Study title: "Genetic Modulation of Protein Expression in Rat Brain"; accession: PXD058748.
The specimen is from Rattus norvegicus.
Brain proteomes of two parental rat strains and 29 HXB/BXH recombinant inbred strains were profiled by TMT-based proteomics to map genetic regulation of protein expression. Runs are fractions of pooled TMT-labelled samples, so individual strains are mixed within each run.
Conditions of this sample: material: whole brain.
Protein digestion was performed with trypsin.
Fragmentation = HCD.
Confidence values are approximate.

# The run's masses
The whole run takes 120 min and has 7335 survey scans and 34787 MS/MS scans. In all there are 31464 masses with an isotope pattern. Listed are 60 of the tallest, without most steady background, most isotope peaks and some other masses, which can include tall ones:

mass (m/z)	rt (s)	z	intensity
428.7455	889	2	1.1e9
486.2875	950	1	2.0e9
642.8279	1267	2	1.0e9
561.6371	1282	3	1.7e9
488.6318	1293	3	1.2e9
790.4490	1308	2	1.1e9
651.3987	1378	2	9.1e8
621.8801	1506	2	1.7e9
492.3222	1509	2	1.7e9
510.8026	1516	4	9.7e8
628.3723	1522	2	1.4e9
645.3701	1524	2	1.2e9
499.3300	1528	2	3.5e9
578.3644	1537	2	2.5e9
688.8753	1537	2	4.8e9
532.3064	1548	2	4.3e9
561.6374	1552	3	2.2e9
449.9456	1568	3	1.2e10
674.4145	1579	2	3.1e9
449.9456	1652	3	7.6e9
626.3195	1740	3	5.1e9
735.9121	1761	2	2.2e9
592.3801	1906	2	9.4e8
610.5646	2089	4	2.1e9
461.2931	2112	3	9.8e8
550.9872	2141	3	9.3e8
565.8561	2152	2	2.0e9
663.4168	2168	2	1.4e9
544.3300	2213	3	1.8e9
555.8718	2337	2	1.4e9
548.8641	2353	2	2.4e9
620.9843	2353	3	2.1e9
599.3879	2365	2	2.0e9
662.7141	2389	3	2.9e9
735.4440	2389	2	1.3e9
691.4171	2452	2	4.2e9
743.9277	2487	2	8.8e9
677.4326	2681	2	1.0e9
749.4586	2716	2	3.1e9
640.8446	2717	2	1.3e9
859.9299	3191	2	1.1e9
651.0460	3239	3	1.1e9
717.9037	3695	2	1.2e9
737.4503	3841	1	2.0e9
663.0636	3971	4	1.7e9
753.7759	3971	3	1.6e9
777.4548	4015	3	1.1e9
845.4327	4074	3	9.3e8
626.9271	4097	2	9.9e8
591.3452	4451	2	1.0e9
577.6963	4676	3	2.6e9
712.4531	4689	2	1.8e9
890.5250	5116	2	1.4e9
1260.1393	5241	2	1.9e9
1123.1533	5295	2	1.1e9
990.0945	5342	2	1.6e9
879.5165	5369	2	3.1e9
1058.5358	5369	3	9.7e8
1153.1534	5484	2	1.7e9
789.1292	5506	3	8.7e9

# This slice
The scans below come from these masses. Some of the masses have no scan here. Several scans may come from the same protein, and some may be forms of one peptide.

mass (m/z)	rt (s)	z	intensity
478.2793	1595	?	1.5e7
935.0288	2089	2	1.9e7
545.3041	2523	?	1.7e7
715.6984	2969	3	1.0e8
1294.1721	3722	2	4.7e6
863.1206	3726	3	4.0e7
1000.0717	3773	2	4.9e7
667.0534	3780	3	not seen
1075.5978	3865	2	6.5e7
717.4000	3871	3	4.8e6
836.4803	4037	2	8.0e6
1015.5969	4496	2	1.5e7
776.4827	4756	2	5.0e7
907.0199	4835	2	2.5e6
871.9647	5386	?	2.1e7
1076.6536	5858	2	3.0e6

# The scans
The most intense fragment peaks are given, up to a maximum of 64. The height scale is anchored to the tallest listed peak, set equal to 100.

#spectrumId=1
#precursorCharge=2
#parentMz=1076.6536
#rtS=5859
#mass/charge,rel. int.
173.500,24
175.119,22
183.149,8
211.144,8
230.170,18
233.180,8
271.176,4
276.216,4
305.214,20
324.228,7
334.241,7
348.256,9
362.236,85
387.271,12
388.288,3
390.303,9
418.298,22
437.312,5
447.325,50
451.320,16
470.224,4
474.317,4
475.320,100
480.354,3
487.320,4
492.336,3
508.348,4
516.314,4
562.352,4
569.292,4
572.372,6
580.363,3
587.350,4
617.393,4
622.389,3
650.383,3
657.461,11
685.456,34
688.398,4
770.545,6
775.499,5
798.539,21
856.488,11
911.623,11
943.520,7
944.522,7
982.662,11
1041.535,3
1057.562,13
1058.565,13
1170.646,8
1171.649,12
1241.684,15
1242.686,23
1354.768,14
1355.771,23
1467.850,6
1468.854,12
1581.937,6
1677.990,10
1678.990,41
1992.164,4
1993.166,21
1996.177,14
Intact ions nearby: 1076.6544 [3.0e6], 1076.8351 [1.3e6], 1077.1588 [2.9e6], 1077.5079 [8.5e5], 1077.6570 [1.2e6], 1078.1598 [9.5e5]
Ion assignments: y1 (175.119), int LP-CO (183.149), int LP (211.144), y2-NH3 (271.176), whole tag (305.214), int LPL (324.228), a1 (334.241), b1 (362.236), y3 (387.271), int LPLI (437.312), a2 (447.325), int PATAE (470.224), b2 (475.320), int PLILA (508.348), y4 (516.314), int PATAEV (569.292), b3 (572.372), y5 (587.350), a4 (657.461), b4 (685.456), y6 (688.398), a5 (770.545), b5 (798.539), y8 (856.488), b6 (911.623), y9 (943.520), y9 iso1 (944.522), b7 (982.662), y10 (1057.562), y10 iso1 (1058.565), y11 (1170.646), y12 (1241.684), y13 (1354.768), y13 iso1 (1355.771), y14 (1467.850), y16 (1677.990)
Best hit: (tmtpro)-GLPLILAINSPATAEVIR
Match confidence: 99%
Protein: Aldehyde oxidase 3 (Aox3, Q5QE80)

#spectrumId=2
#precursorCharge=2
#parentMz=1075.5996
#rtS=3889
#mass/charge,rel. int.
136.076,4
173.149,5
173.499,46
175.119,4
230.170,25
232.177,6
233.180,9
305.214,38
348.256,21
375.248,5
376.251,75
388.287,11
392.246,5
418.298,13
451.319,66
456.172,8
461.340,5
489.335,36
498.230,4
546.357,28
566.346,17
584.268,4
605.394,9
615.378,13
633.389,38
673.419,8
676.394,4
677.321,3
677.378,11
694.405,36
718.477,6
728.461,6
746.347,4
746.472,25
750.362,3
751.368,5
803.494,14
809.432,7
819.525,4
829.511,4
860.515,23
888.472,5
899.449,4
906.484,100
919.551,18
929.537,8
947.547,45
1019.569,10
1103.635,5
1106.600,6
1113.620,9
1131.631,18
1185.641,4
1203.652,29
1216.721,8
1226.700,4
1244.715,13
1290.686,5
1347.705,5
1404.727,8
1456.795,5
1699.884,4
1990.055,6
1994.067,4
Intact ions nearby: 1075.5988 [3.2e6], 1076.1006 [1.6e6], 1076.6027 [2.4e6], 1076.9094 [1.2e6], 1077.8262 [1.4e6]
Ion assignments: whole tag (305.214), a1 (348.256), b1 (376.251), y1 (451.319), int PDQD (456.172), a2 (461.340), b2 (489.335), b3 (546.357), y2 (566.346), a4 (605.394), b4-H2O (615.378), b4 (633.389), y3-H2O (676.394), y3-NH3 (677.378), y3 (694.405), a5 (718.477), b5-H2O (728.461), b5 (746.472), b6 (803.494), y4 (809.432), b7 (860.515), y5-H2O (888.472), y5 (906.484), a8 (919.551), b8-H2O (929.537), b8 (947.547), y6 (1019.569), a10 (1103.635), y7 (1106.600), b10-H2O (1113.620), b10 (1131.631), y8-H2O (1185.641), y8 (1203.652), a11 (1216.721), b11-H2O (1226.700), b11 (1244.715), y9 (1290.686), y10 (1347.705), y11 (1404.727), b13 (1456.795), b15 (1699.884)
Best hit: (tmtpro)-ALGSLGGSPSLPDQDK(tmtpro)
Match confidence: 99%
Protein: A-kinase anchor protein 12 (Akap12, Q5QD51)

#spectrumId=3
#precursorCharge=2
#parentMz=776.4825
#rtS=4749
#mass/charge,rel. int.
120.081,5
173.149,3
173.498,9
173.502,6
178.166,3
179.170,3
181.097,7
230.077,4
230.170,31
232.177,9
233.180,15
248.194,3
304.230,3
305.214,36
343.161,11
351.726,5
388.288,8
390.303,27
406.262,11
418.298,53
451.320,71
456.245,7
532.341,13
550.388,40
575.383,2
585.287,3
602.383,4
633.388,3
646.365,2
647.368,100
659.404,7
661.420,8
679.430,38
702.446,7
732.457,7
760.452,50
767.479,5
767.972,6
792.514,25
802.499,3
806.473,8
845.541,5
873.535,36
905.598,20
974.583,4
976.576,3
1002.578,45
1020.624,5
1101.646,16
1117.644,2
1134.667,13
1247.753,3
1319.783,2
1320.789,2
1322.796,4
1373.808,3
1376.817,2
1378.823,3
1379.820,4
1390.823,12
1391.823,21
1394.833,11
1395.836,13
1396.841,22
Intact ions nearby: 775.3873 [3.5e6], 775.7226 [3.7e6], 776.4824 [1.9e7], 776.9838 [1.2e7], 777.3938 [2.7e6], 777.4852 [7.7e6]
Ion assignments: int ND (230.077), whole tag (305.214), int NDI (343.161), a1 (390.303), b1 (418.298), y1 (451.320), int NDII (456.245), b2 (532.341), y2 (550.388), b3 (647.368), y3-H2O (661.420), y3 (679.430), a4 (732.457), b4 (760.452), p-H2O++ (767.479), p-NH3++ (767.972), y4 (792.514), a5 (845.541), b5 (873.535), y5 (905.598), a6 (974.583), b6 (1002.578), y6 (1020.624), b7 (1101.646), y7-NH3 (1117.644), y7 (1134.667)
Best hit: (tmtpro)-INDIIEVK(tmtpro)
Match confidence: 99%
Protein: Unconventional myosin-Id (Myo1d, Q63357)

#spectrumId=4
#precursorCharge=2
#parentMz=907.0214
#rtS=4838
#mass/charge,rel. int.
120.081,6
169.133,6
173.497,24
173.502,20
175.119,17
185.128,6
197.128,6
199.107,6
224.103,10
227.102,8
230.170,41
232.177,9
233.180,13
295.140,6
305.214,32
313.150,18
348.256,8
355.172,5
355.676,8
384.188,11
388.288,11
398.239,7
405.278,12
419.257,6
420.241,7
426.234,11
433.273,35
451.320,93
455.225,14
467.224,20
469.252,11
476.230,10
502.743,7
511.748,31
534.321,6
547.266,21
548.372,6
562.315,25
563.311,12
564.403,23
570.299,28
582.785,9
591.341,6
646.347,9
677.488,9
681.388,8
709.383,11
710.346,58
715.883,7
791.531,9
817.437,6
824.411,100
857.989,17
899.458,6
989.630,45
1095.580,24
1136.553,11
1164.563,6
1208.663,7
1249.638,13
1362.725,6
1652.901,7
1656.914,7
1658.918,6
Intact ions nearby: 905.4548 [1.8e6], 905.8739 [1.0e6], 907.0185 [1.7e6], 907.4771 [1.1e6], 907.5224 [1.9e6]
Ion assignments: imm F (120.081), int PTN-H2O (295.140), whole tag (305.214), int PTN (313.150), a1 (405.278), int PTNL (426.234), b1 (433.273), y1 (451.320), a2 (534.321), b2 (562.315), y2 (564.403), y3 (677.488), a3 (681.388), b3 (709.383), y4 (791.531), b4 (824.411), y6 (989.630), b7 (1136.553), b8 (1249.638), b9 (1362.725)
Best hit: (tmtpro)-QEFDPTNLIK(tmtpro)
Match confidence: 99%
Protein: Aldehyde oxidase 3 (Aox3, Q5QE80)

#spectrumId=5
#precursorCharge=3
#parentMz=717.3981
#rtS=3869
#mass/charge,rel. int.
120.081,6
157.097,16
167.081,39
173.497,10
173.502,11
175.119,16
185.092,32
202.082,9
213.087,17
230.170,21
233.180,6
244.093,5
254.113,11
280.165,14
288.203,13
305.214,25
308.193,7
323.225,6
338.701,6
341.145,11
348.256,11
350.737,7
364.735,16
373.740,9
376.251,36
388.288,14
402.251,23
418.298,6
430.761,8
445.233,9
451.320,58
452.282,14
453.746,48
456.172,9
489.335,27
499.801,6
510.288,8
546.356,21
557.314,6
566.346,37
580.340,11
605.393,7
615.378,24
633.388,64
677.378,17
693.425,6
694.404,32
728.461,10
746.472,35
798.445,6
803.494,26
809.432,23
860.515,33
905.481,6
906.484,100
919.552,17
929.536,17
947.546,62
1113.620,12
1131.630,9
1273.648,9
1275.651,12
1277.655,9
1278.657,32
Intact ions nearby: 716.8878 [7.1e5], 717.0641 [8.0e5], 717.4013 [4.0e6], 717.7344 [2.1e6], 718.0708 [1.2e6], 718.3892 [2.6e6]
Same neutral mass as scan 2, in a different charge state and at about the same time. The peaks in common include scan 2's b7, b8, b10, y1, y2, y3, y4 and y5.
Ion assignments: int SP-CO (157.097), int SP-H2O (167.081), int SP (185.092), int GGS (202.082), int PD (213.087), int DQ (244.093), whole tag (305.214), y3-H2O++ (338.701), int PDQ (341.145), a1 (348.256), b1 (376.251), y5-NH3++ (445.233), y1 (451.320), y5++ (453.746), int PDQD (456.172), b2 (489.335), y6++ (510.288), b3 (546.356), y2 (566.346), a4 (605.393), b4-H2O (615.378), b4 (633.388), y3-NH3 (677.378), y3 (694.404), b5-H2O (728.461), b5 (746.472), b6 (803.494), y4 (809.432), b7 (860.515), y5 (906.484), a8 (919.552), b8-H2O (929.536), b8 (947.546), b10-H2O (1113.620), b10 (1131.630), y9-NH3 (1273.648)
Best hit: (tmtpro)-ALGSLGGSPSLPDQDK(tmtpro)
Match confidence: 90%
Protein: A-kinase anchor protein 12 (Akap12, Q5QD51)

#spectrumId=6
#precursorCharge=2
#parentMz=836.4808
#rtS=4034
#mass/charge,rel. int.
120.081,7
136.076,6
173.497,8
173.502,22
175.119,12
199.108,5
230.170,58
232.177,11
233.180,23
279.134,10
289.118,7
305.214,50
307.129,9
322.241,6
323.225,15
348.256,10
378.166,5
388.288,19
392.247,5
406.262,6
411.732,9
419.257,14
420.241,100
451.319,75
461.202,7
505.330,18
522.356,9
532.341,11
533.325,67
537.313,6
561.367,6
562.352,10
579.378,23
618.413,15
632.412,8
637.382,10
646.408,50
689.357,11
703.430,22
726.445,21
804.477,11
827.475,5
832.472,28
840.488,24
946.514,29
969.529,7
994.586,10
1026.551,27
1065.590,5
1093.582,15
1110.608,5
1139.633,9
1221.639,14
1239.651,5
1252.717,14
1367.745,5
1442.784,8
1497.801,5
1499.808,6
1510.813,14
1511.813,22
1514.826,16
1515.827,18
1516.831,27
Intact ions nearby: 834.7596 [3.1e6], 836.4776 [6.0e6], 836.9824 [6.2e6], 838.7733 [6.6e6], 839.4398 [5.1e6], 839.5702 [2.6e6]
Ion assignments: imm F (120.081), whole tag (305.214), a1 (392.247), b1 (420.241), y1 (451.319), a2 (505.330), b2 (533.325), y2-H2O (561.367), y2-NH3 (562.352), y2 (579.378), a3 (618.413), b3 (646.408), b4 (703.430), y3 (726.445), a5 (804.477), p-H2O++ (827.475), b5 (832.472), y4 (840.488), b6 (946.514), y5 (969.529), y6 (1026.551), a7 (1065.590), b7 (1093.582), y7 (1139.633), b8 (1221.639), y8 (1252.717)
Best hit: (tmtpro)-DLLGENFQK(tmtpro)
Match confidence: 99%
Protein: RING-type E3 ubiquitin transferase (Zfp598, D3ZR64)

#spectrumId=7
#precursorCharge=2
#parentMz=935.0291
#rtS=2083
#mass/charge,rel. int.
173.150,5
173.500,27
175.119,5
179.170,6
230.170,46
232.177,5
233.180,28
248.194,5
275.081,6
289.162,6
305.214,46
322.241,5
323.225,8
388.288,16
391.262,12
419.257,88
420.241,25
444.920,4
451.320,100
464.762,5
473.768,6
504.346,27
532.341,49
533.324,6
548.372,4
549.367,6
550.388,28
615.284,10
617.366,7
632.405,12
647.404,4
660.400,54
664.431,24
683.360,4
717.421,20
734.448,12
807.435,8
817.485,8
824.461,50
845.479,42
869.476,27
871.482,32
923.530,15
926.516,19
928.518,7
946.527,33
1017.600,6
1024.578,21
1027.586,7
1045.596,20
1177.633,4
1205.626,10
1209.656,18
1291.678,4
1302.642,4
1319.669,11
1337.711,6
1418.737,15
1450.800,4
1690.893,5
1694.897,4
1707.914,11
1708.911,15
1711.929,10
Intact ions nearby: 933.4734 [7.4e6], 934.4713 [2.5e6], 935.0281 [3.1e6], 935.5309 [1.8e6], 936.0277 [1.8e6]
Ion assignments: int C(cam)N (275.081), whole tag (305.214), a1 (391.262), b1 (419.257), y1 (451.320), a2 (504.346), b2 (532.341), y2 (550.388), a3 (632.405), y3-NH3 (647.404), b3 (660.400), y3 (664.431), b4 (717.421), y4-NH3 (807.435), a5 (817.485), y4 (824.461), b5 (845.479), y5 (923.530), p-NH3++ (926.516), b6-H2O (928.518), b6 (946.527), a7 (1017.600), y6 (1024.578), b7-H2O (1027.586), b7 (1045.596), a8 (1177.633), b8 (1205.626), y8 (1209.656), a9 (1291.678), b9-NH3 (1302.642), b9 (1319.669), y9 (1337.711), b10 (1418.737), y10 (1450.800)
Best hit: (tmtpro)-NLQGQTVC(cam)NVK(tmtpro)
Match confidence: 99%
Protein: Nucleoporin 205 (Nup205, A0A8I5ZJ67)

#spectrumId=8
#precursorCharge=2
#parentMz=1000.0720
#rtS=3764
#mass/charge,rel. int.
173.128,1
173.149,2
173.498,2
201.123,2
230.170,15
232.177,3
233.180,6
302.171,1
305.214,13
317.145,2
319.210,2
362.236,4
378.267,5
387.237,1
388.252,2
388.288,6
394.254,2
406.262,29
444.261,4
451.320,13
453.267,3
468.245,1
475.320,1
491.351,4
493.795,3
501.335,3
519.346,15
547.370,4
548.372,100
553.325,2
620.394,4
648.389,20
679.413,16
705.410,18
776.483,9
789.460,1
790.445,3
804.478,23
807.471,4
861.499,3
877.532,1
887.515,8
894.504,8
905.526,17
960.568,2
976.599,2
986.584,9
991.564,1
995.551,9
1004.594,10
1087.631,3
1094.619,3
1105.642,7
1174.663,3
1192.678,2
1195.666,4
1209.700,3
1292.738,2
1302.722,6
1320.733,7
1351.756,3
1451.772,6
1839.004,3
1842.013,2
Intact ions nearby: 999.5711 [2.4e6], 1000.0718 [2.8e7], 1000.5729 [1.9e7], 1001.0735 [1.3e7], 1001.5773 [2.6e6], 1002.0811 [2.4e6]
Ion assignments: int VT-CO (173.128), int VT (201.123), int TVT (302.171), whole tag (305.214), int TSQ (317.145), a1 (378.267), b1 (406.262), y1 (451.320), a2 (491.351), b2-H2O (501.335), b2 (519.346), y2 (548.372), a3 (620.394), b3 (648.389), y3 (679.413), b4 (705.410), a5 (776.483), y4-H2O (789.460), y4-NH3 (790.445), b5 (804.478), y4 (807.471), a6 (877.532), b6-H2O (887.515), y5 (894.504), b6 (905.526), a7 (976.599), b7-H2O (986.584), p-NH3++ (991.564), y6 (995.551), b7 (1004.594), b8-H2O (1087.631), y7 (1094.619), b8 (1105.642), b9-H2O (1174.663), b9 (1192.678), y8 (1195.666), a10 (1292.738), b10-H2O (1302.722), b10 (1320.733), y10 (1351.756), b11 (1451.772)
Best hit: (tmtpro)-TIEGVTVTSQMPK(tmtpro)
Match confidence: 99%
Protein: AP-3 complex subunit mu-2 (Ap3m2, P53678)

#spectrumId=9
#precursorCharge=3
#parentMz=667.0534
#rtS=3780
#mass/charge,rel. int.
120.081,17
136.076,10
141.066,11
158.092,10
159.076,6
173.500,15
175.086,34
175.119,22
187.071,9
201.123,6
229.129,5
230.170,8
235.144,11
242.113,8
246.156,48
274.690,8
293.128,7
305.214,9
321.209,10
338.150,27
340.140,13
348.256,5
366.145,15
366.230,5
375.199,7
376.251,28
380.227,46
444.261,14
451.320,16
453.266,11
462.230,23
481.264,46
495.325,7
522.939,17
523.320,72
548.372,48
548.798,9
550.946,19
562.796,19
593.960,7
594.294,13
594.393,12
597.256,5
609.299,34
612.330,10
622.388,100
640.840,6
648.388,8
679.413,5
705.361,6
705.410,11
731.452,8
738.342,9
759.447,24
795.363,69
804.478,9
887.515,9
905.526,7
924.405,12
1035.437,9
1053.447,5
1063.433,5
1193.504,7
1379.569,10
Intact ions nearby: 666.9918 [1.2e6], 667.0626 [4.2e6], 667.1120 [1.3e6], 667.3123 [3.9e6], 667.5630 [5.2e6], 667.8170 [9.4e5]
Same neutral mass as scan 8, in a different charge state and at about the same time. Shared peaks include that scan's b3, b4, b5, b6, y1, y2 and y3.
Ion assignments: y2++ (274.690), whole tag (305.214), y1 (451.320), y2 (548.372), b3 (648.388), y3 (679.413), b4 (705.410), b5 (804.478), b6-H2O (887.515), b6 (905.526)
Best hit: (tmtpro)-TIEGVTVTSQMPK(tmtpro)
Match confidence: 90%
Protein: AP-3 complex subunit mu-2 (Ap3m2, P53678)

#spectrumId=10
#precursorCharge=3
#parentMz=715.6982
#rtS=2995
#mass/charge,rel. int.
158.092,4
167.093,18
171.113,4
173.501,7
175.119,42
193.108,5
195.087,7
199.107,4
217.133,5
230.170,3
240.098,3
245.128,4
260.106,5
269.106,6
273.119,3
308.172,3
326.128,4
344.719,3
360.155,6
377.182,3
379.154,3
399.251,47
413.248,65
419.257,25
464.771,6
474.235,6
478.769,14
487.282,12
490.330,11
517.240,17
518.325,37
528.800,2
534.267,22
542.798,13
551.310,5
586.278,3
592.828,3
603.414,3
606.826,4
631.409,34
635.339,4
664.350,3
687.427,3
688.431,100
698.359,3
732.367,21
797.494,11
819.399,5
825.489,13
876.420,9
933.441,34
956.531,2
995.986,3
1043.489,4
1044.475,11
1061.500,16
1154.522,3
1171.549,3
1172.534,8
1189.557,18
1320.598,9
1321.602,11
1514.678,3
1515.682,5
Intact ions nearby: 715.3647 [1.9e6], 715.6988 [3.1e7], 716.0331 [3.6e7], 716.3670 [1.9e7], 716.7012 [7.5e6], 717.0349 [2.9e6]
Ion assignments: y1-NH3 (158.092), int GH-CO (167.093), int LG (171.113), y1 (175.119), int GH (195.087), int PT (199.107), int PF-CO (217.133), int PF (245.128), int MQ (260.106), int HM (269.106), y2-NH3 (273.119), int LGH (308.172), int GHM (326.128), int PFD (360.155), b5++ (413.248), b1 (419.257), b6++ (478.769), a2 (490.330), y4-NH3 (517.240), b2 (518.325), y4 (534.267), b7++ (542.798), y11-H2O++ (586.278), a3 (603.414), b8++ (606.826), b3 (631.409), b9++ (635.339), b4 (688.431), b11-H2O++ (698.359), y6 (732.367), a5 (797.494), y7 (819.399), b5 (825.489), y8 (876.420), y9 (933.441), b6 (956.531), y10-H2O (1043.489), y10-NH3 (1044.475), y10 (1061.500), y11-H2O (1171.549), y11-NH3 (1172.534), y11 (1189.557), y12 (1320.598), y12 iso1 (1321.602), y14 (1514.678)
Best hit: (tmtpro)-NVLGHMQQGGSPTPFDR
Match confidence: 99%
Protein: a variant or close relative of ATP-dependent 6-phosphofructokinase, muscle type (Pfkm, P47858)

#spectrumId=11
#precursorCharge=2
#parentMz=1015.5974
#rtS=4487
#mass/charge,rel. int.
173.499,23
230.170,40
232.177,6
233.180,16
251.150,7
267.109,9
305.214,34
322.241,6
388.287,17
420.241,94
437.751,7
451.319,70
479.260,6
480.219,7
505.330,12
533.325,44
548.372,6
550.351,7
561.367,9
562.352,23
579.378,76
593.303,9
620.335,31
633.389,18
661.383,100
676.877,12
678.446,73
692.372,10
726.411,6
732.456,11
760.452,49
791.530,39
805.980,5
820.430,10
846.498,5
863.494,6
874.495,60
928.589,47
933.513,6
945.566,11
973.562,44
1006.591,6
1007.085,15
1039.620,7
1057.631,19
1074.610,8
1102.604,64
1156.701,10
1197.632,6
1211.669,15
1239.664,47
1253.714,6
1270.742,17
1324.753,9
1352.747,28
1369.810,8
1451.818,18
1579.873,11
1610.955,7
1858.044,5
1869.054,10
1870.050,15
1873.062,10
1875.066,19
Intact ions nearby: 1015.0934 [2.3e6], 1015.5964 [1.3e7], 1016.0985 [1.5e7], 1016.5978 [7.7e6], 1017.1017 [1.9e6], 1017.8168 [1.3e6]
Ion assignments: int HL (251.150), int EH (267.109), whole tag (305.214), b1 (420.241), y1 (451.319), int VEHL (479.260), int NVEH (480.219), a2 (505.330), b2 (533.325), y2-H2O (561.367), y2-NH3 (562.352), y2 (579.378), b8++ (620.335), a3 (633.389), b3 (661.383), b9++ (676.877), y3 (678.446), b10++ (726.411), a4 (732.456), b4 (760.452), y4 (791.530), y11++ (805.980), a5 (846.498), b5 (874.495), y5 (928.589), a6 (945.566), b6 (973.562), p-H2O++ (1006.591), p-NH3++ (1007.085), y6-H2O (1039.620), y6 (1057.631), a7 (1074.610), b7 (1102.604), y7 (1156.701), a8 (1211.669), b8 (1239.664), y8-NH3 (1253.714), y8 (1270.742), a9 (1324.753), b9 (1352.747), y9 (1369.810), b10 (1451.818), b11 (1579.873), y11 (1610.955)
Best hit: (tmtpro)-DLQVNVEHLVQK(tmtpro)
Match confidence: 99%
Protein: ATP-dependent 6-phosphofructokinase, muscle type (Pfkm, P47858)

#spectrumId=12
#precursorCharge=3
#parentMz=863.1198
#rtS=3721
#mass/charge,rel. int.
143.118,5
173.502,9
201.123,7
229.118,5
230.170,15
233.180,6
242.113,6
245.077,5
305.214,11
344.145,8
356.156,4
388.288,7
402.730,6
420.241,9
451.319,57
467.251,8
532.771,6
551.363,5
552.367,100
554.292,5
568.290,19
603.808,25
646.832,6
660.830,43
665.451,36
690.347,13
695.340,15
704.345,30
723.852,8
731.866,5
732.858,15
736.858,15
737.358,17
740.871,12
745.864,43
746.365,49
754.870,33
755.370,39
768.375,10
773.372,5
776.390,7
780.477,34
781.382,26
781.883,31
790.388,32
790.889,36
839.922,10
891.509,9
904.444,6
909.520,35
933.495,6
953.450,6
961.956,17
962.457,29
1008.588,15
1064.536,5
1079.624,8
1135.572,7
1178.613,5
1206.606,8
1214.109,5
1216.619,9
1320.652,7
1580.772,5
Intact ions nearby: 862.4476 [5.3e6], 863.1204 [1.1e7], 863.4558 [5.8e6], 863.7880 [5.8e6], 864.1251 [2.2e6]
Ion assignments: int VE-CO (201.123), int VE (229.118), int ED (245.077), whole tag (305.214), int VED (344.145), b4++ (402.730), b1 (420.241), y1 (451.319), b5++ (467.251), b6++ (532.771), y2 (552.367), b7++ (568.290), b8++ (603.808), b9++ (660.830), y3 (665.451), b10-H2O++ (695.340), b10++ (704.345), b11-H2O++ (745.864), b11-H2O++ iso1 (746.365), b11++ (754.870), b11++ iso1 (755.370), y4 (780.477), b12-H2O++ (781.382), b12-H2O++ iso1 (781.883), b12++ (790.388), b12++ iso1 (790.889), b13++ (839.922), y5-H2O (891.509), b14++ (904.444), y5 (909.520), b5 (933.495), b15-NH3++ (953.450), b15++ (961.956), b15++ iso1 (962.457), y6 (1008.588), b6 (1064.536), y7 (1079.624), b7 (1135.572), a8 (1178.613), b8 (1206.606), b9 (1320.652)
Best hit: (tmtpro)-DRVEEMAANSTAVEDITK(tmtpro)
Match confidence: 99%
Protein: A-kinase anchor protein 12 (Akap12, Q5QD51)

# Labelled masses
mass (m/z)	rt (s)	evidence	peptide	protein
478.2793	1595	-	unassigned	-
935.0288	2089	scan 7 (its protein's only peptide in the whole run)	(tmtpro)-NLQGQTVC(cam)NVK(tmtpro)	Nup205 (rests on one peptide)
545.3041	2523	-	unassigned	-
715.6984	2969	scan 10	(tmtpro)-NVLGHMQQGGSPTPFDR	a variant or close relative of Pfkm
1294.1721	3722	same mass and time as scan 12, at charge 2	(tmtpro)-DRVEEMAANSTAVEDITK(tmtpro)	Akap12
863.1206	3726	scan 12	(tmtpro)-DRVEEMAANSTAVEDITK(tmtpro)	Akap12
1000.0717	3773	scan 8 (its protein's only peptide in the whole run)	(tmtpro)-TIEGVTVTSQMPK(tmtpro)	Ap3m2 (rests on one peptide)
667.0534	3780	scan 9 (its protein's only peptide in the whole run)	(tmtpro)-TIEGVTVTSQMPK(tmtpro)	Ap3m2 (rests on one peptide)
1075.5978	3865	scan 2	(tmtpro)-ALGSLGGSPSLPDQDK(tmtpro)	Akap12
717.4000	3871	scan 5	(tmtpro)-ALGSLGGSPSLPDQDK(tmtpro)	Akap12
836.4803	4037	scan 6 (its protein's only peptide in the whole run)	(tmtpro)-DLLGENFQK(tmtpro)	Zfp598 (rests on one peptide)
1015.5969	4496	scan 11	(tmtpro)-DLQVNVEHLVQK(tmtpro)	Pfkm
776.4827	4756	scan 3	(tmtpro)-INDIIEVK(tmtpro)	Myo1d
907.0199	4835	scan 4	(tmtpro)-QEFDPTNLIK(tmtpro)	Aox3
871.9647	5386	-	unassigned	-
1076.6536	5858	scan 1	(tmtpro)-GLPLILAINSPATAEVIR	Aox3

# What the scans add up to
- Scans 1 and 4: 2 peptides of Aldehyde oxidase 3 (Aox3, Q5QE80). These scans cover residues 961-970 and 1290-1307 of its 1334 residues.
- Scans 2, 5 and 12: 2 peptides of A-kinase anchor protein 12 (Akap12, Q5QD51). These scans cover residues 101-118 and 1345-1360 of its 1687 residues.
- Scans 10 and 11: 2 peptides of ATP-dependent 6-phosphofructokinase, muscle type (Pfkm, P47858) or of its close relatives.